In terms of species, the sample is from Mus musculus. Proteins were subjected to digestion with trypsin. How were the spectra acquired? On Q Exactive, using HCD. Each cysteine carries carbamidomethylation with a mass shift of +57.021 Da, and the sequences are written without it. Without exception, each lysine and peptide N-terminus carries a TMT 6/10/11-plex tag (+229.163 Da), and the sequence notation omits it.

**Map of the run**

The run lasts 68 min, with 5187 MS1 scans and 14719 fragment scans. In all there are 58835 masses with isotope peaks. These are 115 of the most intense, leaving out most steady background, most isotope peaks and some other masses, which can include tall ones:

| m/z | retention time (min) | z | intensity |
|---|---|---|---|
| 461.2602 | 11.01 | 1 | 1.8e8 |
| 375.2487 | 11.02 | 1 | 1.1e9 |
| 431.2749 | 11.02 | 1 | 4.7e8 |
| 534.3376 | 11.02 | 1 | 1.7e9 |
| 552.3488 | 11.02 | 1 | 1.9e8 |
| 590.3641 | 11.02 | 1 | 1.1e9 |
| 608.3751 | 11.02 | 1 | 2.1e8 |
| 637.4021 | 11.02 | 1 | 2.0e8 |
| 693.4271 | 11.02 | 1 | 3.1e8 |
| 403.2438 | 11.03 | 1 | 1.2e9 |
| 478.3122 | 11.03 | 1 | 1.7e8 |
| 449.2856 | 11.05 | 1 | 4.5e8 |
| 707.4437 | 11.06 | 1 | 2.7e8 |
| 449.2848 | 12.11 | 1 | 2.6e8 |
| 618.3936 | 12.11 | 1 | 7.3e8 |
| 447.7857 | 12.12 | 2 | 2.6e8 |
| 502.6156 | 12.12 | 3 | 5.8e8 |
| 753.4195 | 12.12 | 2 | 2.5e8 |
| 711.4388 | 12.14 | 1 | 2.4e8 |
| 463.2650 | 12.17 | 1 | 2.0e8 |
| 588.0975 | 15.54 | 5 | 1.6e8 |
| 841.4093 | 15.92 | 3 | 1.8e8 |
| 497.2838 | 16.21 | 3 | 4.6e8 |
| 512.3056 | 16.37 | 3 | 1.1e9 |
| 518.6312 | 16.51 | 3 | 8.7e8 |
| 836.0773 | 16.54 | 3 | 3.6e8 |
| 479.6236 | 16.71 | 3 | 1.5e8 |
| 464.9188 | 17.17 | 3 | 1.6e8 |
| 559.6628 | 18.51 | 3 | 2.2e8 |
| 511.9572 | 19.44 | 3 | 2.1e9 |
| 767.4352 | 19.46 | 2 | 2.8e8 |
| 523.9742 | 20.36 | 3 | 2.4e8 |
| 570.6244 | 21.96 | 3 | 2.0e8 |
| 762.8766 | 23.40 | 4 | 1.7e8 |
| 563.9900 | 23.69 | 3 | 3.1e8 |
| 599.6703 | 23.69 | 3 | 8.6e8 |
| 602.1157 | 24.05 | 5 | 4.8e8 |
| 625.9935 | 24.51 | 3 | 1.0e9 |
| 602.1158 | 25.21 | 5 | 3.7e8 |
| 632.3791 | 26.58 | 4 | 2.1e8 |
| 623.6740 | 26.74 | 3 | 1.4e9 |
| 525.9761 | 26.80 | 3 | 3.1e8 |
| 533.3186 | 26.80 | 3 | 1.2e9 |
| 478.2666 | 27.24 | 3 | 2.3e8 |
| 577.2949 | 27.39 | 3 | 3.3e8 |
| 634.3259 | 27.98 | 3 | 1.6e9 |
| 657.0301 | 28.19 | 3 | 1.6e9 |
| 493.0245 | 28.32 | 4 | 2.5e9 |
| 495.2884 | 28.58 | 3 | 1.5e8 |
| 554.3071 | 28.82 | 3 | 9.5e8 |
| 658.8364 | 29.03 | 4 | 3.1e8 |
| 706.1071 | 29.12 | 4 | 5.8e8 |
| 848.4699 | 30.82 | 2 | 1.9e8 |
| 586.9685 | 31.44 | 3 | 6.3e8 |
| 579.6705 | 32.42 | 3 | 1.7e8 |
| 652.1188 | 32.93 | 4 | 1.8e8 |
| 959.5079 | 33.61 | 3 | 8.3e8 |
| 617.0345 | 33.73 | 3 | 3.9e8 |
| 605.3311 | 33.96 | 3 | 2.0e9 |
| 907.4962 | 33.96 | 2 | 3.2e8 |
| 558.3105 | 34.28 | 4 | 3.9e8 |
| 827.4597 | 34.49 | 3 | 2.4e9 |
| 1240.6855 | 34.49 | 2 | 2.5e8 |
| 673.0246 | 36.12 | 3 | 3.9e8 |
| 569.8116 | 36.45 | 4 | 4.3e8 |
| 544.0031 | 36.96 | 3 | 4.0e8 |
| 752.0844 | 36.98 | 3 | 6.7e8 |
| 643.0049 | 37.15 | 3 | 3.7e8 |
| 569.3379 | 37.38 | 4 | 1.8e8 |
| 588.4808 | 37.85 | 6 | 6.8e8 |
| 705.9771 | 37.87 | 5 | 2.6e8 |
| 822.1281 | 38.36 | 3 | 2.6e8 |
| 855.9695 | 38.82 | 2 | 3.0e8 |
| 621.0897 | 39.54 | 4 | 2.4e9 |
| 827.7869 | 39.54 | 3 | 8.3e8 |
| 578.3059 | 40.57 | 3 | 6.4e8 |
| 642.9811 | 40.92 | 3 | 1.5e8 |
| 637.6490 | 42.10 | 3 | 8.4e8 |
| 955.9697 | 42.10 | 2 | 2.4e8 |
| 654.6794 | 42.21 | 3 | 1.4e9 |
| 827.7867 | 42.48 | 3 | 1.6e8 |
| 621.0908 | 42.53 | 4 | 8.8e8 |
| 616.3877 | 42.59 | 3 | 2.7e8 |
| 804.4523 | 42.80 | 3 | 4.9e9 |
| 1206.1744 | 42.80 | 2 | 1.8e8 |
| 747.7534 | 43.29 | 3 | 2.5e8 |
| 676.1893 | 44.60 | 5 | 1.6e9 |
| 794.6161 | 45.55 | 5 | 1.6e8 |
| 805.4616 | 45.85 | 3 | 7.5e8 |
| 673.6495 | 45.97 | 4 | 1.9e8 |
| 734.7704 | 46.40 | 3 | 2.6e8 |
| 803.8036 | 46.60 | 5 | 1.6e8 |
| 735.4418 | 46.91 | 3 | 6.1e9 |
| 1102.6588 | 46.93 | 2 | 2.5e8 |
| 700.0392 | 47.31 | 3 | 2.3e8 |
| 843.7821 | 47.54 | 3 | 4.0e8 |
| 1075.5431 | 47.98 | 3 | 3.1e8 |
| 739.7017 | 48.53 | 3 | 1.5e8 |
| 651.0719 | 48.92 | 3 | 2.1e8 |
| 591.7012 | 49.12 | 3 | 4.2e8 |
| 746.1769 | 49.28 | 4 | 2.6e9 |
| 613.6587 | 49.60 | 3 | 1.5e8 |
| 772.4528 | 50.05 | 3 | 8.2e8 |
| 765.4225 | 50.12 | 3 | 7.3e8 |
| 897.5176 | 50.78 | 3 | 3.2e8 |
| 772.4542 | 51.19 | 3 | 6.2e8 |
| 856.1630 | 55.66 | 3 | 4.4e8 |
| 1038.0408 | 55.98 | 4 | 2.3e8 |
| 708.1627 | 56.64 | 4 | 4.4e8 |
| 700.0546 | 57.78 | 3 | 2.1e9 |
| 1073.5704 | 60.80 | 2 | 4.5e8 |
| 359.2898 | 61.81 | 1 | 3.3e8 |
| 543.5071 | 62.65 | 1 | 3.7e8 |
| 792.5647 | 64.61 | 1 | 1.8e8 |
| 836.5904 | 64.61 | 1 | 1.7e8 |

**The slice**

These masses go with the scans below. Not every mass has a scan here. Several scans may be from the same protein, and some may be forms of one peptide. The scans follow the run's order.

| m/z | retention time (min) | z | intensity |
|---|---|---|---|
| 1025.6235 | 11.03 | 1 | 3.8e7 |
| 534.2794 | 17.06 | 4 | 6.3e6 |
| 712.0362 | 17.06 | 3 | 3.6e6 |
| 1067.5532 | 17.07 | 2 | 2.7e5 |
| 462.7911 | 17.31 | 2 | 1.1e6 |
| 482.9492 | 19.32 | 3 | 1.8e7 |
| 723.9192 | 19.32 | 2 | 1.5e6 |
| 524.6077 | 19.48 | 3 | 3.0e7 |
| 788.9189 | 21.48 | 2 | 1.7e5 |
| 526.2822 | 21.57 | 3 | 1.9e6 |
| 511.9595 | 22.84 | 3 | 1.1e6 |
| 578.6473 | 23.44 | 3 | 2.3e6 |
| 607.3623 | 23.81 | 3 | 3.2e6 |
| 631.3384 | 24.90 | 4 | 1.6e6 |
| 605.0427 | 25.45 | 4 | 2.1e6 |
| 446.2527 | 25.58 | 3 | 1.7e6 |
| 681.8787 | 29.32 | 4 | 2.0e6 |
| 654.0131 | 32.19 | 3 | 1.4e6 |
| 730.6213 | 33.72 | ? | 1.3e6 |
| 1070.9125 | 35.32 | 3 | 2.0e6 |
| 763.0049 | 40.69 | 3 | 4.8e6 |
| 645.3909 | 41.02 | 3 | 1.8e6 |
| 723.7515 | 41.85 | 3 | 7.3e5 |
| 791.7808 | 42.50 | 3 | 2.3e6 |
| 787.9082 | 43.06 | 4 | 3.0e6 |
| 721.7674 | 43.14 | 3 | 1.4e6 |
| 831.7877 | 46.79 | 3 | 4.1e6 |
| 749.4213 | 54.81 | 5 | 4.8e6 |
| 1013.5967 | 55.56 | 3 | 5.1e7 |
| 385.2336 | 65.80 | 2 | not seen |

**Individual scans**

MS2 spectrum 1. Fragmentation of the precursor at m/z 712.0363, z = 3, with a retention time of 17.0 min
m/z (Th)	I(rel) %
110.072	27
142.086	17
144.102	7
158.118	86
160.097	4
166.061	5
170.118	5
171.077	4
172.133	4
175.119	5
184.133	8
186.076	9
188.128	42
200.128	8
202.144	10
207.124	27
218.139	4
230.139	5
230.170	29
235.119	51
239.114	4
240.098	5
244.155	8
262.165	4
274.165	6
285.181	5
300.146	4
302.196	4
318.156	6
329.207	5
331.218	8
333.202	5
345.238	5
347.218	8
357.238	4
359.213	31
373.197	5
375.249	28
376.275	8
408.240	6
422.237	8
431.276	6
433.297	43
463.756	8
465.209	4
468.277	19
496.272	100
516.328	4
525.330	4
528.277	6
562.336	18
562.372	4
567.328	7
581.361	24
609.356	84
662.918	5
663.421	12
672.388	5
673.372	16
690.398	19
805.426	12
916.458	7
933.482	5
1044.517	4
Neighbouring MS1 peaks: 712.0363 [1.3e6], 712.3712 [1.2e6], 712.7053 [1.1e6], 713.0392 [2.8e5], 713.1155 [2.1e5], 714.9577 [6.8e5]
Peaks accounted for: 496.27 (b2), 609.36 (b3), 235.12 (internal PH), 433.30 (y2), 359.21 (b1), 230.17 (intact tag), 207.12 (internal PH-CO), 110.07 (imm H), 581.36 (a3), 690.40 (y4), 468.28 (a2), 562.34 (y3), 673.37 (y4-NH3), 805.43 (y5), 422.24 (b5++), 376.28 (y1), 331.22 (a1), 463.76 (b6-H2O++), 916.46 (y6-NH3), 528.28 (b7-H2O++), 933.48 (y6), 672.39 (y4-H2O), 239.11 (internal HT), 1044.52 (y7-NH3), 465.21 (internal PHTE)
Best match: EHIPHTEQQDQEGK
How sure: very strong, 99%
Alternatives: none
From: SPARC-like protein 1 (Sparcl1, P70663)

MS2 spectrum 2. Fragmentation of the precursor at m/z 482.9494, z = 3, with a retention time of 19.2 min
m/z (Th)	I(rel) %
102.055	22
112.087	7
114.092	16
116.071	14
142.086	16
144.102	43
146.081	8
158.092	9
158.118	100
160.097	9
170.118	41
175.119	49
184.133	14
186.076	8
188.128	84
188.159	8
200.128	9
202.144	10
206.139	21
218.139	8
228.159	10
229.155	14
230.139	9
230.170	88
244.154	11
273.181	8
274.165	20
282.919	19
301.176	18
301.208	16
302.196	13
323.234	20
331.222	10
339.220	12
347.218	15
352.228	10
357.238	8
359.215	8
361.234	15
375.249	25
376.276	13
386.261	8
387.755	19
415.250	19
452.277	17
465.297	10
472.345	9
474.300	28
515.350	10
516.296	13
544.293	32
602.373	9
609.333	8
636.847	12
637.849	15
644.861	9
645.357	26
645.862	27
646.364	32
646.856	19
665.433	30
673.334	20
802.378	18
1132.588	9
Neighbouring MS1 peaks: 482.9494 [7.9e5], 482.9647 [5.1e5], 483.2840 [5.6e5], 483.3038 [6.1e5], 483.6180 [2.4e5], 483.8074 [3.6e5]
Peaks accounted for: 230.17 (intact tag), 175.12 (y1), 544.29 (b3), 102.06 (imm E), 323.23 (y3++), 673.33 (b4), 415.25 (b2), 387.76 (y4++), 802.38 (b5), 452.28 (y5++), 301.21 (b1), 516.30 (a3), 515.35 (y2-NH3), 158.09 (y1-NH3), 112.09 (imm R-NH3)
Best match: ANEEELKR
How sure: very strong, 99%
Alternatives: none
From: 26S proteasome non-ATPase regulatory subunit 6 (Psmd6, Q99JI4)

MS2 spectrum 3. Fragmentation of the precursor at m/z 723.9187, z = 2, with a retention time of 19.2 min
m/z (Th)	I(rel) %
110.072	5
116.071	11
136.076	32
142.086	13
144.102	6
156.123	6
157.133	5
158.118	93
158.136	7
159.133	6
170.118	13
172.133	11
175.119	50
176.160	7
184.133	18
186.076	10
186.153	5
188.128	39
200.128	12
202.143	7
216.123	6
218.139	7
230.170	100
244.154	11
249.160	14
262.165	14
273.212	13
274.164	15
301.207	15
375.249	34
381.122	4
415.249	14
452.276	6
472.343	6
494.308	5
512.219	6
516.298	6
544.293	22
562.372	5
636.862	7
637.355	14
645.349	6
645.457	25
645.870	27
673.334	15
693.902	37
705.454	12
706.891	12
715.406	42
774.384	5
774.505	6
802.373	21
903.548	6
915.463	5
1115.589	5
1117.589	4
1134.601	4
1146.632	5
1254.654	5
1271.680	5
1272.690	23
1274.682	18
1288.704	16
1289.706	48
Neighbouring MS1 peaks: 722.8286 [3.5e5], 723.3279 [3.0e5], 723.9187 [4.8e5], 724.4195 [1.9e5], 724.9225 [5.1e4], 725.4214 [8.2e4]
The same neutral mass as scan 2, in a different charge state and at about the same time. Recurring here: scan 2's b1, b2, b3, b4, b5, y1 and y5++.
Peaks accounted for: 230.17 (intact tag), 175.12 (y1), 715.41 (p-NH3++), 645.46 (y3), 544.29 (b3), 802.37 (b5), 301.21 (b1), 673.33 (b4), 415.25 (b2), 273.21 (a1), 636.86 (b7++), 516.30 (a3), 452.28 (y5++), 903.55 (y5), 774.51 (y4), 774.38 (a5), 1146.63 (y7), 915.46 (b6)
Best match: ANEEELKR
How sure: very strong, 99%
Alternatives: none
From: 26S proteasome non-ATPase regulatory subunit 6 (Psmd6, Q99JI4)

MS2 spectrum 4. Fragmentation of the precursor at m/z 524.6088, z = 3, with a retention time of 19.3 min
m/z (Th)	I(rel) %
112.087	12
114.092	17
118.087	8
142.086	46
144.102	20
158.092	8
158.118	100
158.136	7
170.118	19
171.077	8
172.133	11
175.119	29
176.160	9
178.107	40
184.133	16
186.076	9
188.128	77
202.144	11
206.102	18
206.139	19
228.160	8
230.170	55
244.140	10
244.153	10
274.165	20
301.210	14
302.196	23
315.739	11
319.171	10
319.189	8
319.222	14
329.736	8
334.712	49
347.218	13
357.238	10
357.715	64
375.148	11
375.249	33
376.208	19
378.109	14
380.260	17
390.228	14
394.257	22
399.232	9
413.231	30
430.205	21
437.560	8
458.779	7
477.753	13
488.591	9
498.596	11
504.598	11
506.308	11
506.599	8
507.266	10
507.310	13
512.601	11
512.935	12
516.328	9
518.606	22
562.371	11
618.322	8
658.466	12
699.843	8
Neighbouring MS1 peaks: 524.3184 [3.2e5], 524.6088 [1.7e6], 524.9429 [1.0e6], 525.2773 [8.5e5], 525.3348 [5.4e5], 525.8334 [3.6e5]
Peaks accounted for: 230.17 (intact tag), 175.12 (y1), 518.61 (p-H2O+++), 394.26 (b3++), 430.21 (y4-H2O), 301.21 (b1), 477.75 (b4++), 112.09 (imm R-NH3), 658.47 (b2), 319.17 (y3), 244.14 (y2-H2O), 329.74 (b2++), 618.32 (y6), 158.09 (y1-NH3)
Best match: AKEELGEGSR plus a calcium ion in place of two protons (+37.947 Da), site not determined
How sure: weak, 40%
Alternatives: none
From: Trimeric intracellular cation channel type A (Tmem38a, Q3TMP8), if the peptide is right

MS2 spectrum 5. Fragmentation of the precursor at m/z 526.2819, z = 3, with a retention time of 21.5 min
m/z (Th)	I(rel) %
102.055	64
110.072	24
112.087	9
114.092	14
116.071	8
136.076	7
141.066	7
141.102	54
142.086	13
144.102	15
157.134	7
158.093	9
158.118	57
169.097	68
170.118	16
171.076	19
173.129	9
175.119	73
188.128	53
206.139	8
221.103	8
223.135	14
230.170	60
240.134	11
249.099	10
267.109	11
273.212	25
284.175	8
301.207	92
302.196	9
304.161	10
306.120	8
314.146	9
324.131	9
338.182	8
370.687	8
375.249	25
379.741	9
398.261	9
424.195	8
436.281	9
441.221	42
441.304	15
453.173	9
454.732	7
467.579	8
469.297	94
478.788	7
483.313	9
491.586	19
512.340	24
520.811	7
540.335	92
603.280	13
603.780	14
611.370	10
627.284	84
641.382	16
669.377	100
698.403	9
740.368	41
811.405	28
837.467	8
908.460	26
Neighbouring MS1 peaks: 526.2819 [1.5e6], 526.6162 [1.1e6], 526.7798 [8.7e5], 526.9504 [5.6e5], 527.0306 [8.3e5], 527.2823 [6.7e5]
Peaks accounted for: 669.38 (b5), 469.30 (b3), 540.34 (b4), 301.21 (b1), 627.28 (y5), 175.12 (y1), 169.10 (internal PA), 102.06 (imm E), 230.17 (intact tag), 141.10 (internal PA-CO), 441.22 (y3), 740.37 (y6), 811.41 (y7), 908.46 (y8), 273.21 (a1), 512.34 (a4), 110.07 (imm H), 641.38 (a5), 441.30 (a3), 267.11 (internal EH), 240.13 (internal PAA), 304.16 (y2), 249.10 (internal EH-H2O), 314.15 (y5++), 398.26 (b2), 158.09 (y1-NH3), 324.13 (internal GEH), 453.17 (internal GEHE), 112.09 (imm R-NH3), 837.47 (b7), 306.12 (internal GEH-H2O), 370.69 (y6++), 424.20 (y3-NH3), 454.73 (y8++)
Best match: APAAEPAIGEHER
How sure: very strong, 99%
Alternatives: none
From: CCAAT/enhancer-binding protein beta (Cebpb, P28033)

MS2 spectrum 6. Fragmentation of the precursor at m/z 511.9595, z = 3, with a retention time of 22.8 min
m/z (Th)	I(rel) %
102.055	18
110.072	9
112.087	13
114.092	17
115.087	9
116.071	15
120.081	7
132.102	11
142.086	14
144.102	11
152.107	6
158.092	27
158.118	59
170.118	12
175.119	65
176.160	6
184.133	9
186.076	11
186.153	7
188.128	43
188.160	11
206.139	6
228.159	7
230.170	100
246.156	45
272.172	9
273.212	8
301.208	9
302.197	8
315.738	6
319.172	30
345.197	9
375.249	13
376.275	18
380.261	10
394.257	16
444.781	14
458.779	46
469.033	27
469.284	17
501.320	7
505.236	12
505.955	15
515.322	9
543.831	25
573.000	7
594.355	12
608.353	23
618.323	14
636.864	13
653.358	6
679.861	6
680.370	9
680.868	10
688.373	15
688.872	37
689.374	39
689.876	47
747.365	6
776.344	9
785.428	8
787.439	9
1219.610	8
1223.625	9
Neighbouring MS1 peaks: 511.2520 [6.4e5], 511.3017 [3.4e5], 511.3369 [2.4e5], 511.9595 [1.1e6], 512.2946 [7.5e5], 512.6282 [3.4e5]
Peaks accounted for: 230.17 (intact tag), 175.12 (y1), 458.78 (b4++), 319.17 (y3), 158.09 (y1-NH3), 543.83 (b6++), 608.35 (b7++), 102.06 (imm E), 394.26 (b3++), 505.96 (p-H2O+++), 618.32 (y6), 112.09 (imm R-NH3), 636.86 (b8++), 505.24 (y5), 515.32 (b5++), 301.21 (b1), 273.21 (a1), 747.37 (y7)
Best match: AKEELGEGSR
How sure: very strong, 99%
Alternatives: none
From: Trimeric intracellular cation channel type A (Tmem38a, Q3TMP8)

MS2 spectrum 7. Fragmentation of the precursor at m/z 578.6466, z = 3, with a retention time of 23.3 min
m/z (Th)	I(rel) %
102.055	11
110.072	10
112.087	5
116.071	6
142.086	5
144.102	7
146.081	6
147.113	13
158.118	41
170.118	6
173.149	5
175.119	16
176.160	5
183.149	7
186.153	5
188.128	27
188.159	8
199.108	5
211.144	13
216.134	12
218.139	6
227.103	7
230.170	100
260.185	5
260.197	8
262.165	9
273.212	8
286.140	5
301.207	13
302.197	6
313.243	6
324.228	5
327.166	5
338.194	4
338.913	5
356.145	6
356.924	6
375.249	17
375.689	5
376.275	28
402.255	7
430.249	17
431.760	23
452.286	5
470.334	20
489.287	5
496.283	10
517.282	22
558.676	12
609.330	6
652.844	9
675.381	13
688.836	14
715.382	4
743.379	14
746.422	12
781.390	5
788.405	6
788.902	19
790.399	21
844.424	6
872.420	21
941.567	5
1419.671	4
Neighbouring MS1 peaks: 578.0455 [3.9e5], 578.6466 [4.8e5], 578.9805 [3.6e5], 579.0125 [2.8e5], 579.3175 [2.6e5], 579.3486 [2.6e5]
Peaks accounted for: 230.17 (intact tag), 376.28 (y1), 431.76 (y5++), 517.28 (b3), 872.42 (b6), 430.25 (b2), 743.38 (b5), 675.38 (y3-NH3), 301.21 (b1), 746.42 (y4-NH3), 102.06 (imm E), 496.28 (y6++), 652.84 (y9++), 273.21 (a1), 402.26 (a2), 844.42 (a6), 356.15 (internal PEE), 609.33 (y8++), 489.29 (a3), 112.09 (imm R-NH3), 338.19 (y3-NH3++), 715.38 (a5)
Best match: AESPEEVACRK
How sure: very strong, 99%
Alternatives: none
From: E3 ubiquitin-protein ligase HUWE1 (Huwe1, Q7TMY8)

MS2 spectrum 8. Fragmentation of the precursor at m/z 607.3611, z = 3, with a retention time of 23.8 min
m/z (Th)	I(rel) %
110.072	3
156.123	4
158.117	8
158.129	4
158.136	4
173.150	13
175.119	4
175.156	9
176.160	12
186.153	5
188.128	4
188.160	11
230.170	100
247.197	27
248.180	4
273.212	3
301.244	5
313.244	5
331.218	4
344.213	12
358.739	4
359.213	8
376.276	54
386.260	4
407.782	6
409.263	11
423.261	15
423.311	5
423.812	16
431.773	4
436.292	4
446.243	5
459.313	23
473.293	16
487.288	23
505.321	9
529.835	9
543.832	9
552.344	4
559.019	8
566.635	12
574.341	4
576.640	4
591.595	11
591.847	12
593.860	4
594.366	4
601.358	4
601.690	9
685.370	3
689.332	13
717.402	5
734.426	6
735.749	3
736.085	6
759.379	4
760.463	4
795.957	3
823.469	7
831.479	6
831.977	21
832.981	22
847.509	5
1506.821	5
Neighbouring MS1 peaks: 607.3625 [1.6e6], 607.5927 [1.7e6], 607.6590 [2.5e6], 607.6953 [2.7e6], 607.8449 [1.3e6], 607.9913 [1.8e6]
Peaks accounted for: 230.17 (intact tag), 376.28 (y1), 487.29 (b4++), 423.26 (b3++), 601.69 (p-NH3+++), 543.83 (b5++), 505.32 (y2), 359.21 (b1), 734.43 (y4), 717.40 (y4-NH3), 847.51 (y5), 358.74 (b2++), 331.22 (a1), 601.36 (p-H2O+++)
Best match: EKEQLQTEK
How sure: very strong, 99%
Alternatives: none
From: Calcium-binding and coiled-coil domain-containing protein 1 (Calcoco1, Q8CGU1)

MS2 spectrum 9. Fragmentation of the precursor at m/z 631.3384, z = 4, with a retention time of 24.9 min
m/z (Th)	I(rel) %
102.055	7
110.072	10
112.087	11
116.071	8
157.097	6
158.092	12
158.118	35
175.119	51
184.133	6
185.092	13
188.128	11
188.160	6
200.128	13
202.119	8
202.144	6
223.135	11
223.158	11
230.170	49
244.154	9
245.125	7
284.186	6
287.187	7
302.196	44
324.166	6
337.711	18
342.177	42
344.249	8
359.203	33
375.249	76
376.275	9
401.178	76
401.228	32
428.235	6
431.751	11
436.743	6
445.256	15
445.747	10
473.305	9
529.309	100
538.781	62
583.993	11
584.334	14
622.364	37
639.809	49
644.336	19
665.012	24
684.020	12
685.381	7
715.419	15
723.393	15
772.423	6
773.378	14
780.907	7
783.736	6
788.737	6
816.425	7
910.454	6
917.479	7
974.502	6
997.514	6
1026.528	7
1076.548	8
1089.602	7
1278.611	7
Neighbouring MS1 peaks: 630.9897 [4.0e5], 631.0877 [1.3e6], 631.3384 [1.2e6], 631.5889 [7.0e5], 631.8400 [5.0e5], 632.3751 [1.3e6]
Peaks accounted for: 529.31 (y5), 538.78 (b8++), 175.12 (y1), 230.17 (intact tag), 639.81 (b10++), 342.18 (y3-NH3), 622.36 (y9++), 359.20 (y3), 665.01 (b14+++), 644.34 (y6), 723.39 (y11++), 715.42 (internal DLKE), 584.33 (b3-NH3), 773.38 (y7), 185.09 (internal PS), 158.09 (y1-NH3), 684.02 (b15+++), 112.09 (imm R-NH3), 445.75 (b6++), 473.31 (b2), 1076.55 (b8), 1278.61 (b10), 685.38 (b4-NH3), 245.13 (y2-NH3), 816.43 (y13++), 102.06 (imm E), 780.91 (y12++), 436.74 (b6-H2O++), 157.10 (internal PS-CO)
Best match: RSQTSTADSDLKEDGIPSR as its M+1 isotope
How sure: very strong, 99%
Alternatives: none
From: MAP/microtubule affinity-regulating kinase 3 (Mark3, Q03141)

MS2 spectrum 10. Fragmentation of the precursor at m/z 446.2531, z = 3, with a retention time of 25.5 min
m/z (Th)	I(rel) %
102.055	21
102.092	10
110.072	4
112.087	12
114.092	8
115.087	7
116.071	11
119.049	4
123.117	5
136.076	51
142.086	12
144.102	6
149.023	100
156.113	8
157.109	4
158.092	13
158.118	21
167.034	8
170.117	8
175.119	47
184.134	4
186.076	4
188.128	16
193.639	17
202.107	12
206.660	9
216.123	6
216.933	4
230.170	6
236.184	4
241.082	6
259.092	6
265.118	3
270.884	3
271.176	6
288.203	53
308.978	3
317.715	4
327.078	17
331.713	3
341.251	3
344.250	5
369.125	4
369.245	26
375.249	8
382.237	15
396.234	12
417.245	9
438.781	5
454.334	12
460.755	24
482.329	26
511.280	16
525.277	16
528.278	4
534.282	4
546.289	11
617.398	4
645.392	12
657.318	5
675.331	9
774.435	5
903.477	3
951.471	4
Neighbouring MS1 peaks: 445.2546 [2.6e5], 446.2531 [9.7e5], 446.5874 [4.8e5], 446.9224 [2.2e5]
Peaks accounted for: 288.20 (y2), 136.08 (imm Y), 175.12 (y1), 482.33 (b2-NH3), 460.76 (b5++), 102.06 (imm E), 193.64 (b1++), 525.28 (b6++), 158.09 (y1-NH3), 645.39 (b3-NH3), 396.23 (b4++), 112.09 (imm R-NH3), 546.29 (y4), 417.25 (y3), 675.33 (y5), 230.17 (intact tag), 271.18 (y2-NH3), 241.08 (internal EE-H2O), 259.09 (internal EE), 774.44 (b4-NH3), 657.32 (y5-H2O), 528.28 (y4-H2O), 157.11 (y1-H2O), 951.47 (y7), 903.48 (b5-NH3), 331.71 (b3++)
Best match: RLYEEEIR
How sure: very strong, 99%
Alternatives: none

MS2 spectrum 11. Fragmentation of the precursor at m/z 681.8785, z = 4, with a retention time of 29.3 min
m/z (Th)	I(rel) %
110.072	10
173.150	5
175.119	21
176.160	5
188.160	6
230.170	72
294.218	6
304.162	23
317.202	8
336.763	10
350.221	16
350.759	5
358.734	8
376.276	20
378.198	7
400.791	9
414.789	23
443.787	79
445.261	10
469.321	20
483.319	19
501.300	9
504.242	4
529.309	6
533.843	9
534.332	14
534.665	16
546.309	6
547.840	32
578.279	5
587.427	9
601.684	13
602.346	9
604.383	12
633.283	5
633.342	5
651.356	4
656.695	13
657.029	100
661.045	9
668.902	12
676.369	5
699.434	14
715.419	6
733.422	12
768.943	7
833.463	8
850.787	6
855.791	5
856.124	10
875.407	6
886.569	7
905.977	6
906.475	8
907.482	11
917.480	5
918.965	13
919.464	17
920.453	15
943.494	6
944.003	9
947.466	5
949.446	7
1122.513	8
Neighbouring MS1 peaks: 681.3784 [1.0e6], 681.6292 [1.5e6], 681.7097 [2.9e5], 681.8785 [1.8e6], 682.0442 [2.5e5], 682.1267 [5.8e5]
Peaks accounted for: 443.79 (y6++), 230.17 (intact tag), 376.28 (y1), 919.46 (b13++ 13C), 534.67 (y10+++ 13C), 350.22 (y4-NH3++), 920.45 (b7), 699.43 (y4-NH3), 534.33 (y10+++), 918.97 (b13++), 601.68 (y12+++), 445.26 (b2), 501.30 (y7++), 317.20 (b1), 358.73 (y4++), 1122.51 (b9), 886.57 (y6), 546.31 (b3), 715.42 (internal DLKE), 633.34 (b4)
Best match: SQTSTADSDLKEDGIPSRK as its M+2 isotope
How sure: very strong, 99%
Alternatives: none
From: MAP/microtubule affinity-regulating kinase 3 (Mark3, Q03141)

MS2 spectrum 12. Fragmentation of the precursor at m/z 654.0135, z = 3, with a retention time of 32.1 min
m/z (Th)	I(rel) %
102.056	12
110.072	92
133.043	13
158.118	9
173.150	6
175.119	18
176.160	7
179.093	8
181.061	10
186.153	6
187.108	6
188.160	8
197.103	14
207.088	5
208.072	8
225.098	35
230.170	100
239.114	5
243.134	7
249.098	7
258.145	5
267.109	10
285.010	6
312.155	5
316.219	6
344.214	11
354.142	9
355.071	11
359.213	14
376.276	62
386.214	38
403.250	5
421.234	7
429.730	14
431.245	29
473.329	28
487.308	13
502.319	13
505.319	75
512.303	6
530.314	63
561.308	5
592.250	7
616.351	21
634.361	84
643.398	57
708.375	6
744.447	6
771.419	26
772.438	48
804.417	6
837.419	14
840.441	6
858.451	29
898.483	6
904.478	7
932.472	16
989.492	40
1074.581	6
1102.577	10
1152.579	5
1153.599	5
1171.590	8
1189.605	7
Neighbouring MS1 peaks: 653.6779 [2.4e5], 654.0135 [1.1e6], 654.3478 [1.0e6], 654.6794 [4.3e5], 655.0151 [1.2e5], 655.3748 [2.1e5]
Peaks accounted for: 230.17 (intact tag), 110.07 (imm H), 634.36 (y3), 505.32 (y2), 530.31 (b3), 376.28 (y1), 643.40 (b4), 772.44 (b5), 989.49 (b7), 386.21 (y4++), 225.10 (internal SH), 858.45 (y5), 431.25 (b2), 771.42 (y4), 616.35 (y3-H2O), 932.47 (b6), 429.73 (y5++), 197.10 (internal SH-CO), 133.04 (imm C(cam)), 487.31 (y2-H2O), 502.32 (a3), 102.06 (imm E), 344.21 (b1), 267.11 (internal HE), 1102.58 (b8), 354.14 (internal SHE), 1171.59 (b9-H2O), 904.48 (a6), 1189.61 (b9), 243.13 (internal LQ[Deamidated]), 249.10 (internal HE-H2O), 840.44 (y5-H2O), 1074.58 (a8), 512.30 (b3-H2O), 744.45 (a5), 316.22 (a1), 187.11 (internal SV), 403.25 (a2), 239.11 (internal HE-CO), 258.15 (internal GIS), 207.09 (internal SH-H2O)
Best match: NSVLQ[Deamidated]CGISHEEK
How sure: very strong, 99%
Alternatives: none
From: AMP deaminase 1 (Ampd1, Q3V1D3)

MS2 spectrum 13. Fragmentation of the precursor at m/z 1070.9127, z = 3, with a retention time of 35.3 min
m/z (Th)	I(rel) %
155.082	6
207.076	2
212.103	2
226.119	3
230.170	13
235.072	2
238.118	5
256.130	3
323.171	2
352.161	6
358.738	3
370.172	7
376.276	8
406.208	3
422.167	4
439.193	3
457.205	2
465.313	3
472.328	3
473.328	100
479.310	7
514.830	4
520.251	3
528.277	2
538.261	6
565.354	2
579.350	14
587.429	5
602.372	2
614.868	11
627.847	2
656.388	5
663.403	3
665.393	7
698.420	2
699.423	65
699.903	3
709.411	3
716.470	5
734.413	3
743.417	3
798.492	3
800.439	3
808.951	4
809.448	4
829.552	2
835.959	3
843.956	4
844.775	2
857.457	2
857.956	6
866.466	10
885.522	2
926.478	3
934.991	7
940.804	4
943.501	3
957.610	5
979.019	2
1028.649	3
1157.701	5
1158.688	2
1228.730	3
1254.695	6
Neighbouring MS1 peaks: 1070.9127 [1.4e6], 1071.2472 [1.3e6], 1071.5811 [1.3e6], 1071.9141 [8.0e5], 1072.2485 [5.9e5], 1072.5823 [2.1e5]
Peaks accounted for: 473.33 (y2), 699.42 (y4), 579.35 (b6++), 230.17 (intact tag), 614.87 (b7++), 866.47 (b12++), 376.28 (y1), 665.39 (b8++), 934.99 (b14-NH3++), 479.31 (b4++), 370.17 (internal PGTN), 1254.70 (y10), 857.96 (b12-NH3++), 155.08 (internal PG), 656.39 (b8-H2O++), 716.47 (b2), 238.12 (internal PGT-H2O), 957.61 (b4), 587.43 (b1), 1157.70 (b6), 809.45 (b11++), 514.83 (b5++), 800.44 (b11-H2O++), 256.13 (internal PGT), 743.42 (b10-H2O++), 943.50 (b14++), 358.74 (b2++), 798.49 (y5), 1028.65 (b5), 699.90 (b9-H2O++), 1228.73 (b7), 226.12 (internal PGA), 829.55 (b3), 885.52 (y6), 212.10 (internal NP), 979.02 (b15++), 857.46 (b12-H2O++), 457.21 (internal PGTNS), 627.85 (y10++), 323.17 (internal PGAP), 602.37 (y3)
Best match: KELQAEATSSNNPGAPGTNSVPEPK
How sure: very strong, 99%
Alternatives: none
From: UBX domain-containing protein 6 (Ubxn6, Q99PL6)

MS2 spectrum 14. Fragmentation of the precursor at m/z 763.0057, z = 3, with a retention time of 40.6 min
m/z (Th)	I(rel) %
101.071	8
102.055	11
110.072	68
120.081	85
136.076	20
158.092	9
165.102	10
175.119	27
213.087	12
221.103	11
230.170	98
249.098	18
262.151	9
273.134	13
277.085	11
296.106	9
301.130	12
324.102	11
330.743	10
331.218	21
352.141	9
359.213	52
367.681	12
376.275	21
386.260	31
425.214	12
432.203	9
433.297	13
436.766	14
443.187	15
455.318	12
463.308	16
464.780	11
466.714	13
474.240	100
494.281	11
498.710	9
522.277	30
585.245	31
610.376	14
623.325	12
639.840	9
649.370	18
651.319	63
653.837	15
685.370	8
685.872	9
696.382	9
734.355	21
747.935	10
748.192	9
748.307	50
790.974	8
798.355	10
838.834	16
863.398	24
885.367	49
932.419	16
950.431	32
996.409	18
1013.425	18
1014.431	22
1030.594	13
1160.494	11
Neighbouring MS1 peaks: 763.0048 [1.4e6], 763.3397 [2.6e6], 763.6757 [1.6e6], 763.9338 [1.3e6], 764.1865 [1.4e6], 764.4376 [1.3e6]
Peaks accounted for: 230.17 (intact tag), 120.08 (imm F), 110.07 (imm H), 651.32 (b3), 359.21 (b1), 748.31 (y5), 885.37 (y6), 950.43 (b6-CH4SO), 585.25 (y4), 522.28 (b2), 175.12 (y1), 863.40 (b5-CH4SO), 1014.43 (b6), 331.22 (a1), 734.36 (b4-CH4SO), 136.08 (imm Y), 1013.43 (y7), 996.41 (b6-H2O), 443.19 (y6++), 273.13 (internal HY-CO), 301.13 (internal HY), 623.33 (a3), 425.21 (y3), 102.06 (imm E), 494.28 (a2), 324.10 (internal YC), 277.09 (internal EM[Oxidation]), 1160.49 (y8), 798.36 (b4), 296.11 (internal YC-CO), 262.15 (y2), 158.09 (y1-NH3), 101.07 (imm Q)
Best match: EYEM[Oxidation]ESLFQHYCYSR
How sure: very strong, 99%
Alternatives: none
From: Xaa-Pro dipeptidase (Pepd, Q11136)

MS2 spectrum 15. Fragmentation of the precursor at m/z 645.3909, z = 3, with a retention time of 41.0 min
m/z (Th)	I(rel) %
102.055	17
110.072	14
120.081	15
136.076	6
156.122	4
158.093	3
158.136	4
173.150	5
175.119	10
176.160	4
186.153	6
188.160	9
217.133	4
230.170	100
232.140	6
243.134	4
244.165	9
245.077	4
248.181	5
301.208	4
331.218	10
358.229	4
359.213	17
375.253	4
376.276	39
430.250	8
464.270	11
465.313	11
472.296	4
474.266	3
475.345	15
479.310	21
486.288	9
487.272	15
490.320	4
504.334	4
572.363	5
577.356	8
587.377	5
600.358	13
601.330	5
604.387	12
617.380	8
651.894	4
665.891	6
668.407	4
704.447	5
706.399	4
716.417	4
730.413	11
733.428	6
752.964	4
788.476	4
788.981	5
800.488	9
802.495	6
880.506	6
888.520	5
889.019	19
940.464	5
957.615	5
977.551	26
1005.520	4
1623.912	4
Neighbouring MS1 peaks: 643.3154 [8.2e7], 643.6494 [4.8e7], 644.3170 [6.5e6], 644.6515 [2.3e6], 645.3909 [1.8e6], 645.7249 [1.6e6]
Peaks accounted for: 230.17 (intact tag), 376.28 (y1), 977.55 (y6), 479.31 (b5++), 359.21 (b1), 102.06 (imm E), 475.35 (y2), 120.08 (imm F), 487.27 (b3), 600.36 (b4), 604.39 (y3), 730.41 (b9++), 331.22 (a1), 430.25 (b2), 880.51 (y5), 665.89 (b8++), 733.43 (y4), 572.36 (a4), 788.98 (y10++ 13C), 957.62 (b5), 788.48 (y10++), 752.96 (y9++)
Best match: EAGLKPFEQ[Deamidated]VK
How sure: very strong, 99%
Alternatives: none
From: Long-chain-fatty-acid--CoA ligase 1 (Acsl1, P41216)

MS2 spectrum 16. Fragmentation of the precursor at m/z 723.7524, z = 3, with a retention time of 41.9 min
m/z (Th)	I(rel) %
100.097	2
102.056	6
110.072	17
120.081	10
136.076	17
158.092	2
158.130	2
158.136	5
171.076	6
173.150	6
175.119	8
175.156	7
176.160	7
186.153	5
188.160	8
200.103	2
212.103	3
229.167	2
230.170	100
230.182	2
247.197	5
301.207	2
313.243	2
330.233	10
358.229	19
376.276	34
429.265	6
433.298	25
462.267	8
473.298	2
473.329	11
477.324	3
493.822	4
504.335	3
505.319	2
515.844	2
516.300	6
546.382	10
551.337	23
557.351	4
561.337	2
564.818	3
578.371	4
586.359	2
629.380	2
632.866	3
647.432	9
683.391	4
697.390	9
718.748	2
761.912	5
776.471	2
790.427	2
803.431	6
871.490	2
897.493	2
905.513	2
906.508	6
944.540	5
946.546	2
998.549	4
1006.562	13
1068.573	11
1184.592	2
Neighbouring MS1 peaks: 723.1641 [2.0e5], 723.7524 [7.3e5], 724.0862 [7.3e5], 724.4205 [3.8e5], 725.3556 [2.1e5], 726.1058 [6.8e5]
Peaks accounted for: 230.17 (intact tag), 376.28 (y1), 433.30 (y2), 551.34 (b6++), 358.23 (b1), 136.08 (imm Y), 1068.57 (y7), 330.23 (a1), 546.38 (y3), 697.39 (b8++), 647.43 (y4), 516.30 (b3), 429.27 (b2), 906.51 (y12++), 102.06 (imm E), 803.43 (b10-H2O++), 761.91 (b9++), 493.82 (b5++), 632.87 (b7++), 776.47 (y5), 629.38 (b4), 905.51 (y6), 897.49 (b12++)
Best match: QASLKDYEETIGK
How sure: very strong, 99%
Alternatives: none
From: Alpha-aminoadipic semialdehyde dehydrogenase (Aldh7a1, Q9DBF1)

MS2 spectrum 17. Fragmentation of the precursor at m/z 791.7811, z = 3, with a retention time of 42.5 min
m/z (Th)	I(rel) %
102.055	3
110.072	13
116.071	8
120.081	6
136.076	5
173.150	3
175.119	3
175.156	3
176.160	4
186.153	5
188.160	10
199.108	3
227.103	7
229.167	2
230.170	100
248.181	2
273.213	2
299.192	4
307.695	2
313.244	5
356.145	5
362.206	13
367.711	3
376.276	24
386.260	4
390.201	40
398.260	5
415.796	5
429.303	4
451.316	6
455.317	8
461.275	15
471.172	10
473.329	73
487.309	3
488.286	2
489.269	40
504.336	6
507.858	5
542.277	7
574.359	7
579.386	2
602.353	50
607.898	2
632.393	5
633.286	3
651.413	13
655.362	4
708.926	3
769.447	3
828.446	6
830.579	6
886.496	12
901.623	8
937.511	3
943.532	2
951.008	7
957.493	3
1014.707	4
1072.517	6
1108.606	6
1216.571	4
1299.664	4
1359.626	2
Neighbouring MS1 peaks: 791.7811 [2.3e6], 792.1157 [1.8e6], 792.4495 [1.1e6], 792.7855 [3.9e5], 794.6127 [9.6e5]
Peaks accounted for: 230.17 (intact tag), 473.33 (y2), 602.35 (b3), 489.27 (b2), 390.20 (b1), 376.28 (y1), 461.28 (a2), 651.41 (y8++), 362.21 (a1), 886.50 (y12++), 471.17 (internal PEED), 901.62 (y4), 455.32 (y2-H2O), 574.36 (a3), 227.10 (internal PE), 951.01 (b13++), 830.58 (y3), 451.32 (y4++), 1072.52 (b7), 828.45 (b5), 507.86 (y5++), 356.15 (internal PEE), 415.80 (y3++), 429.30 (internal AK), 1216.57 (b9), 1014.71 (y5), 957.49 (b6), 708.93 (y9++), 199.11 (internal PE-CO), 102.06 (imm E), 1359.63 (b10), 579.39 (y6++), 607.90 (y7++)
Best match: CVLPEEDSGE[Methyl]LAKPK
How sure: strong, 90%
Alternatives: none
From: Serine-threonine kinase receptor-associated protein (Strap, Q9Z1Z2)

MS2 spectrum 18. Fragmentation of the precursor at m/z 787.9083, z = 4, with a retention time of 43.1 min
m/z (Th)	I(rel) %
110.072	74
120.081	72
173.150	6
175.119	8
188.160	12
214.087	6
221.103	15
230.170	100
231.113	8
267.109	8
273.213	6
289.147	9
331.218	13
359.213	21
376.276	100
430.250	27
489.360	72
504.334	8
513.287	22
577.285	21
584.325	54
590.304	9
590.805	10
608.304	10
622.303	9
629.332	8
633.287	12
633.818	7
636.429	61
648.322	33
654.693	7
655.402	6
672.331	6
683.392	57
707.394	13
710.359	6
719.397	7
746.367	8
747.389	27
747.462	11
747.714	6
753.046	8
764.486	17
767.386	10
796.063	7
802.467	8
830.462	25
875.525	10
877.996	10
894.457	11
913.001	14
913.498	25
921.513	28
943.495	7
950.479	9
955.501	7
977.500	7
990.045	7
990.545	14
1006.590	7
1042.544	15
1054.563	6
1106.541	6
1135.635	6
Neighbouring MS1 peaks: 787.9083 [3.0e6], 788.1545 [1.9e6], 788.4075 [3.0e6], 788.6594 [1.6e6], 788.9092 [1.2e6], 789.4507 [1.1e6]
Peaks accounted for: 376.28 (y1), 230.17 (intact tag), 110.07 (imm H), 489.36 (y2), 120.08 (imm F), 636.43 (y3), 683.39 (b5-CH4SO), 584.33 (b4-CH4SO), 648.32 (b4), 921.51 (y11++), 747.39 (b5), 430.25 (b2), 913.50 (y11-NH3++ 13C), 830.46 (b6-CH4SO), 513.29 (b3-CH4SO), 359.21 (b1), 577.29 (b3), 764.49 (y4), 913.00 (y11-NH3++), 990.55 (y12++ 13C), 707.39 (internal SFKD), 331.22 (a1), 894.46 (b6), 747.46 (y4-NH3), 875.53 (y5-NH3), 878.00 (y10++), 267.11 (internal EH), 977.50 (b7-CH4SO), 990.05 (y12++), 719.40 (a5), 1006.59 (y6), 1106.54 (b8-CH4SO), 1135.64 (y7), 1054.56 (y13++)
Best match: EAM[Oxidation]AVFM[Oxidation]EHSFKDENQQFLK
How sure: very strong, 99%
Alternatives: none
From: Guanylate-binding protein 9 (Gbp9, Q8BTS3) (or a close relative)

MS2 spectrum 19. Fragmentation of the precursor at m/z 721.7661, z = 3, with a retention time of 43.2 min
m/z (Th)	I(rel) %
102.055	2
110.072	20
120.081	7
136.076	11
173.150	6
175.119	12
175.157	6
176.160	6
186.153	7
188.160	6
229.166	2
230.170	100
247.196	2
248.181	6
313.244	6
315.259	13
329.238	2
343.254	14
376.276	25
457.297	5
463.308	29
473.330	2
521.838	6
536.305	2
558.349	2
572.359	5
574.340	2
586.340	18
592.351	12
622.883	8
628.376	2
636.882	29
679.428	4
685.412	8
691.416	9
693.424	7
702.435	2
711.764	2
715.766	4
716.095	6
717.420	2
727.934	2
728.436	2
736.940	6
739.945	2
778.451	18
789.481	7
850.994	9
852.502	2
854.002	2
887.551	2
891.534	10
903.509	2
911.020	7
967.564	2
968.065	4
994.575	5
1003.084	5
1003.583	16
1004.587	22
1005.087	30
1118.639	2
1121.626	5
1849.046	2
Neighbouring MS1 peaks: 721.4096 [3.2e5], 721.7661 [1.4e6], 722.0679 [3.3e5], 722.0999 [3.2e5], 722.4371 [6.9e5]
Peaks accounted for: 230.17 (intact tag), 463.31 (y2), 636.88 (b7++), 376.28 (y1), 586.34 (b3), 778.45 (y5), 343.25 (b1), 315.26 (a1), 592.35 (y3), 891.53 (y6), 850.99 (b11++), 691.42 (y4), 685.41 (b4), 789.48 (y10++), 693.42 (b8++), 911.02 (y12++), 736.94 (b9++), 521.84 (b5++), 716.10 (p-NH3+++), 572.36 (b6++), 1121.63 (y8), 457.30 (b2), 715.77 (p-H2O+++), 728.44 (b9-H2O++ 13C), 102.06 (imm E), 727.93 (b9-H2O++), 854.00 (y11++), 558.35 (a3), 574.34 (y3-H2O), 739.95 (y9++)
Best match: INEVKTEISVESK
How sure: very strong, 99%
Alternatives: none
From: Twinfilin-2 (Twf2, Q9Z0P5)

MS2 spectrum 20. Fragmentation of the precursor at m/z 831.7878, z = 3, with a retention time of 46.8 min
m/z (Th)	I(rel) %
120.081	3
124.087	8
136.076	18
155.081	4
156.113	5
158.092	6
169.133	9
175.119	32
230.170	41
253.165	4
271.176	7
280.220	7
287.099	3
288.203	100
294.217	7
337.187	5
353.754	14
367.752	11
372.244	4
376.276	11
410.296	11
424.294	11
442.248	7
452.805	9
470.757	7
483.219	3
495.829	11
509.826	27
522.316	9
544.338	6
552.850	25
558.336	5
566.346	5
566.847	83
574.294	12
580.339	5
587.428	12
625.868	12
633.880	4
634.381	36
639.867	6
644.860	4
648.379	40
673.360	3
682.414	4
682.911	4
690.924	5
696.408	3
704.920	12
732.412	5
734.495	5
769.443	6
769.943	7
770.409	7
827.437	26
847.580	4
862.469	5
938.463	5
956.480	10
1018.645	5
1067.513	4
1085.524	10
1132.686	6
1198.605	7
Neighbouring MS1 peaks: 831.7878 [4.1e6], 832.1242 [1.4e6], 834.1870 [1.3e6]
Peaks accounted for: 288.20 (y2), 566.85 (b6++), 230.17 (intact tag), 648.38 (b7++), 175.12 (y1), 509.83 (b5++), 827.44 (y8), 136.08 (imm Y), 704.92 (b8++), 587.43 (b1), 574.29 (y5), 424.29 (b3++), 367.75 (b2++), 956.48 (y9), 1085.52 (y10), 452.81 (b4++), 769.94 (b9++ 13C), 271.18 (y2-NH3), 770.41 (y7), 1198.61 (y11), 294.22 (b1++), 639.87 (b7-NH3++), 1132.69 (b6), 158.09 (y1-NH3), 769.44 (b9++), 1018.65 (b5), 734.50 (b2), 938.46 (y9-H2O), 862.47 (b11++), 558.34 (b6-NH3++), 337.19 (y6++), 155.08 (internal GP), 847.58 (b3), 1067.51 (y10-H2O), 120.08 (imm F), 287.10 (internal GND), 673.36 (y6), 696.41 (b8-NH3++), 483.22 (internal PVGND)
Best match: KFLGNNYLEEGPVGNDIR
How sure: very strong, 99%
Alternatives: none
From: AMP deaminase 1 (Ampd1, Q3V1D3)

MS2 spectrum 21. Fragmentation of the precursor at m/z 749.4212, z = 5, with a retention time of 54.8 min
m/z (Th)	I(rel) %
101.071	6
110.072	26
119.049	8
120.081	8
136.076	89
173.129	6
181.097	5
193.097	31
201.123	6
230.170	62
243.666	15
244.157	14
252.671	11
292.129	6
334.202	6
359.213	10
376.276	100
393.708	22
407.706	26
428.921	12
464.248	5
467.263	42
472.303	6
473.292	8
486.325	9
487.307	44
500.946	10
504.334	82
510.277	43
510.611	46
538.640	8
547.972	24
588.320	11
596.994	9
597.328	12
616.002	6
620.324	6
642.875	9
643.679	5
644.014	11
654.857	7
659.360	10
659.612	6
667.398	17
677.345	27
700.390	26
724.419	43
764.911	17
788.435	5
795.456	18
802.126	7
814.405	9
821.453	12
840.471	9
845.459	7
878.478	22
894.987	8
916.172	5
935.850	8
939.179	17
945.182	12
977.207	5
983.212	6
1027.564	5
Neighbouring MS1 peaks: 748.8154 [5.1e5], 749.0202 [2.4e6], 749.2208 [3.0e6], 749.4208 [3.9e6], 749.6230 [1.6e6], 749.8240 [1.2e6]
Peaks accounted for: 376.28 (y1), 136.08 (imm Y), 504.33 (y2), 230.17 (intact tag), 510.61 (b10+++ 13C), 487.31 (y2-NH3), 724.42 (y4), 510.28 (b10+++), 467.26 (b9+++), 677.35 (b5), 110.07 (imm H), 700.39 (b9++), 407.71 (b6++), 547.97 (b11+++), 878.48 (b18+++), 795.46 (y5), 667.40 (y3), 764.91 (b10++), 244.16 (y2-NH3++), 821.45 (b11++), 428.92 (b8+++), 945.18 (b20+++), 597.33 (b12+++ 13C), 588.32 (internal KDD), 252.67 (y2++), 359.21 (b1), 486.33 (y2-H2O), 642.88 (b8++), 814.41 (b6), 596.99 (b12+++), 894.99 (b12++), 120.08 (imm F), 473.29 (internal KD), 173.13 (internal TV-CO), 101.07 (imm Q), 292.13 (internal YQ), 616.00 (b13+++), 334.20 (y3++), 620.32 (b4), 201.12 (internal TV), 916.17 (b19+++), 464.25 (b7++)
Best match: EFGGGHIKDELFGTVKDDLSLAGYQK as its M+2 isotope
How sure: very strong, 99%
Alternatives: none
From: Twinfilin-2 (Twf2, Q9Z0P5)

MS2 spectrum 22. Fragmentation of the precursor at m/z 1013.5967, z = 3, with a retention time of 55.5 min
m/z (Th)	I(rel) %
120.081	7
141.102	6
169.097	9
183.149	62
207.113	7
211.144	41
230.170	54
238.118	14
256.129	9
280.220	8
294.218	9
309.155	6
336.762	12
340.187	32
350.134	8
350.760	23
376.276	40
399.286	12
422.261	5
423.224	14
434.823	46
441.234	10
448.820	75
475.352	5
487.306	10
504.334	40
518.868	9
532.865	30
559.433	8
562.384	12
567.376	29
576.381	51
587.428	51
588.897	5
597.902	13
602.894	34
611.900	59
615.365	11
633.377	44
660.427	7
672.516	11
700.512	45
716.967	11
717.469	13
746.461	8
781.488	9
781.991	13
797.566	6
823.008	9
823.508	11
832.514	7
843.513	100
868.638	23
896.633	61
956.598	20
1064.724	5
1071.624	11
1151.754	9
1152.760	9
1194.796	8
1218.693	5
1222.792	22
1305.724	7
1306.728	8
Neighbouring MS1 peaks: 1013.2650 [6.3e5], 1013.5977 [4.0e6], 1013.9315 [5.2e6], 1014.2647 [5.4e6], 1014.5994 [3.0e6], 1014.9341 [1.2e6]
Peaks accounted for: 843.51 (y5), 448.82 (b4++), 183.15 (internal LP-CO), 896.63 (b4), 611.90 (b8++), 230.17 (intact tag), 576.38 (b7++), 587.43 (b1), 700.51 (b2), 633.38 (y3), 211.14 (internal LP), 376.28 (y1), 504.33 (y2), 602.89 (b8-H2O++), 340.19 (internal PLE), 532.87 (b6++), 567.38 (b7-H2O++), 350.76 (b2++), 868.64 (a4), 1222.79 (b8), 956.60 (y6), 238.12 (internal PAS-H2O), 781.99 (b11++ 13C), 717.47 (b10++ 13C), 399.29 (b3++), 615.37 (y3-H2O), 823.51 (b12-H2O++ 13C), 1071.62 (y7), 672.52 (a2), 716.97 (b10++), 487.31 (y2-NH3), 441.23 (internal PLET), 294.22 (b1++), 823.01 (b12-H2O++), 781.49 (b11++), 256.13 (internal PAS), 169.10 (internal PA), 1152.76 (b7 13C), 1151.75 (b7), 350.13 (internal SFD), 746.46 (y4), 1306.73 (y9 13C), 559.43 (a1), 1194.80 (a8), 1305.72 (y9), 120.08 (imm F), 660.43 (b9++), 797.57 (b3), 141.10 (internal PA-CO), 1064.72 (b6), 1218.69 (y8), 422.26 (y5++)
Best match: KLPVPASAPLETASFDLPIEQK
How sure: very strong, 99%
Alternatives: none
From: Cardiomyopathy-associated protein 5 (Cmya5, Q70KF4)

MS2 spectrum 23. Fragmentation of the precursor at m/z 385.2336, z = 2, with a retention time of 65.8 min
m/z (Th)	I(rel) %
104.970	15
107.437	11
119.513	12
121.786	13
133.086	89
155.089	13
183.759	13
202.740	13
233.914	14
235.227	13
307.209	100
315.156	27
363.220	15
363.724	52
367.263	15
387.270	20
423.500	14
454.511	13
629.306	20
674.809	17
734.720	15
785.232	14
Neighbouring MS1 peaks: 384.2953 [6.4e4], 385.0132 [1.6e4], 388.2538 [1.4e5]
Peaks accounted for: none made
Best match: no peptide assigned

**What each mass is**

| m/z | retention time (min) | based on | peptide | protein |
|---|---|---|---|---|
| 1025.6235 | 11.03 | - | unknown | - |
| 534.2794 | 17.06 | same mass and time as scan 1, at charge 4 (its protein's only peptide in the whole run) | EHIPHTEQQDQEGK | Sparcl1 (rests on one peptide) |
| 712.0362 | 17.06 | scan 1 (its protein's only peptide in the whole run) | EHIPHTEQQDQEGK | Sparcl1 (rests on one peptide) |
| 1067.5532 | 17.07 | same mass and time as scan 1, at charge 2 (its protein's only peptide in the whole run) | EHIPHTEQQDQEGK | Sparcl1 (rests on one peptide) |
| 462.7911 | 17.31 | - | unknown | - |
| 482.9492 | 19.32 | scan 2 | ANEEELKR | Psmd6 |
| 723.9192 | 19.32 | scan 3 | ANEEELKR | Psmd6 |
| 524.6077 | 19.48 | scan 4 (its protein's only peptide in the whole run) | AKEELGEGSR and a calcium ion in place of two protons (+37.947 Da), position not fixed by the fragments (only a guess) | Tmem38a, if the peptide is right (rests on one peptide) |
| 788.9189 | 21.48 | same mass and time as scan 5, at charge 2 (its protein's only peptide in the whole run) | APAAEPAIGEHER | Cebpb (rests on one peptide) |
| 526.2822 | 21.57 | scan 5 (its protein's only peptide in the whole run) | APAAEPAIGEHER | Cebpb (rests on one peptide) |
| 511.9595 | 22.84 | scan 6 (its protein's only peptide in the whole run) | AKEELGEGSR | Tmem38a (rests on one peptide) |
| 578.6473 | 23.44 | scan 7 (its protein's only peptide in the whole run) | AESPEEVACRK | Huwe1 (rests on one peptide) |
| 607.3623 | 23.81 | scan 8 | EKEQLQTEK | Calcoco1 |
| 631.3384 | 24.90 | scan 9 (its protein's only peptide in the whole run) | RSQTSTADSDLKEDGIPSR as its M+1 isotope | Mark3 (rests on one peptide) |
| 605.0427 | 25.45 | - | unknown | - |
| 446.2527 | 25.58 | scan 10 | RLYEEEIR | - |
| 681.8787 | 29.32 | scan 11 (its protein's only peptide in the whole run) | SQTSTADSDLKEDGIPSRK as its M+2 isotope | Mark3 (rests on one peptide) |
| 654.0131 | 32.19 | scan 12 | NSVLQ[Deamidated]CGISHEEK | Ampd1 |
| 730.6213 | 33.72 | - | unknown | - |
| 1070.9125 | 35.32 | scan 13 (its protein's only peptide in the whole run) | KELQAEATSSNNPGAPGTNSVPEPK | Ubxn6 (rests on one peptide) |
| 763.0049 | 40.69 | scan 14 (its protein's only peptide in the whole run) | EYEM[Oxidation]ESLFQHYCYSR | Pepd (rests on one peptide) |
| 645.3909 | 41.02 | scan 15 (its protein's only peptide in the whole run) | EAGLKPFEQ[Deamidated]VK | Acsl1 (rests on one peptide) |
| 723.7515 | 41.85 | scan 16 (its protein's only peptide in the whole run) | QASLKDYEETIGK | Aldh7a1 (rests on one peptide) |
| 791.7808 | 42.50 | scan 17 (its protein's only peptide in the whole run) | CVLPEEDSGE[Methyl]LAKPK | Strap (rests on one peptide) |
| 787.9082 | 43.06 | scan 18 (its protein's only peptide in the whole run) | EAM[Oxidation]AVFM[Oxidation]EHSFKDENQQFLK | Gbp9 (or a close relative) (rests on one peptide) |
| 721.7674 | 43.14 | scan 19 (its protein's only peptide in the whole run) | INEVKTEISVESK | Twf2 (rests on one peptide) |
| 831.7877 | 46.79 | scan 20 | KFLGNNYLEEGPVGNDIR | Ampd1 |
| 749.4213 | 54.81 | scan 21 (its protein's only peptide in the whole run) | EFGGGHIKDELFGTVKDDLSLAGYQK as its M+2 isotope | Twf2 (rests on one peptide) |
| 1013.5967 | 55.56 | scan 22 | KLPVPASAPLETASFDLPIEQK | Cmya5 |
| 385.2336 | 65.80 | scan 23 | unknown | - |

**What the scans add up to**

- Scans 9 and 11: 2 peptides of MAP/microtubule affinity-regulating kinase 3 (Mark3, Q03141). These scans cover residues 435-454 of its 753 residues.
- Scans 12 and 20: 2 peptides of AMP deaminase 1 (Ampd1, Q3V1D3). These scans cover residues 683-695 and 697-714 of its 745 residues.
- Scans 19 and 21: 2 peptides of Twinfilin-2 (Twf2, Q9Z0P5). These scans cover residues 111-136 and 159-171 of its 349 residues.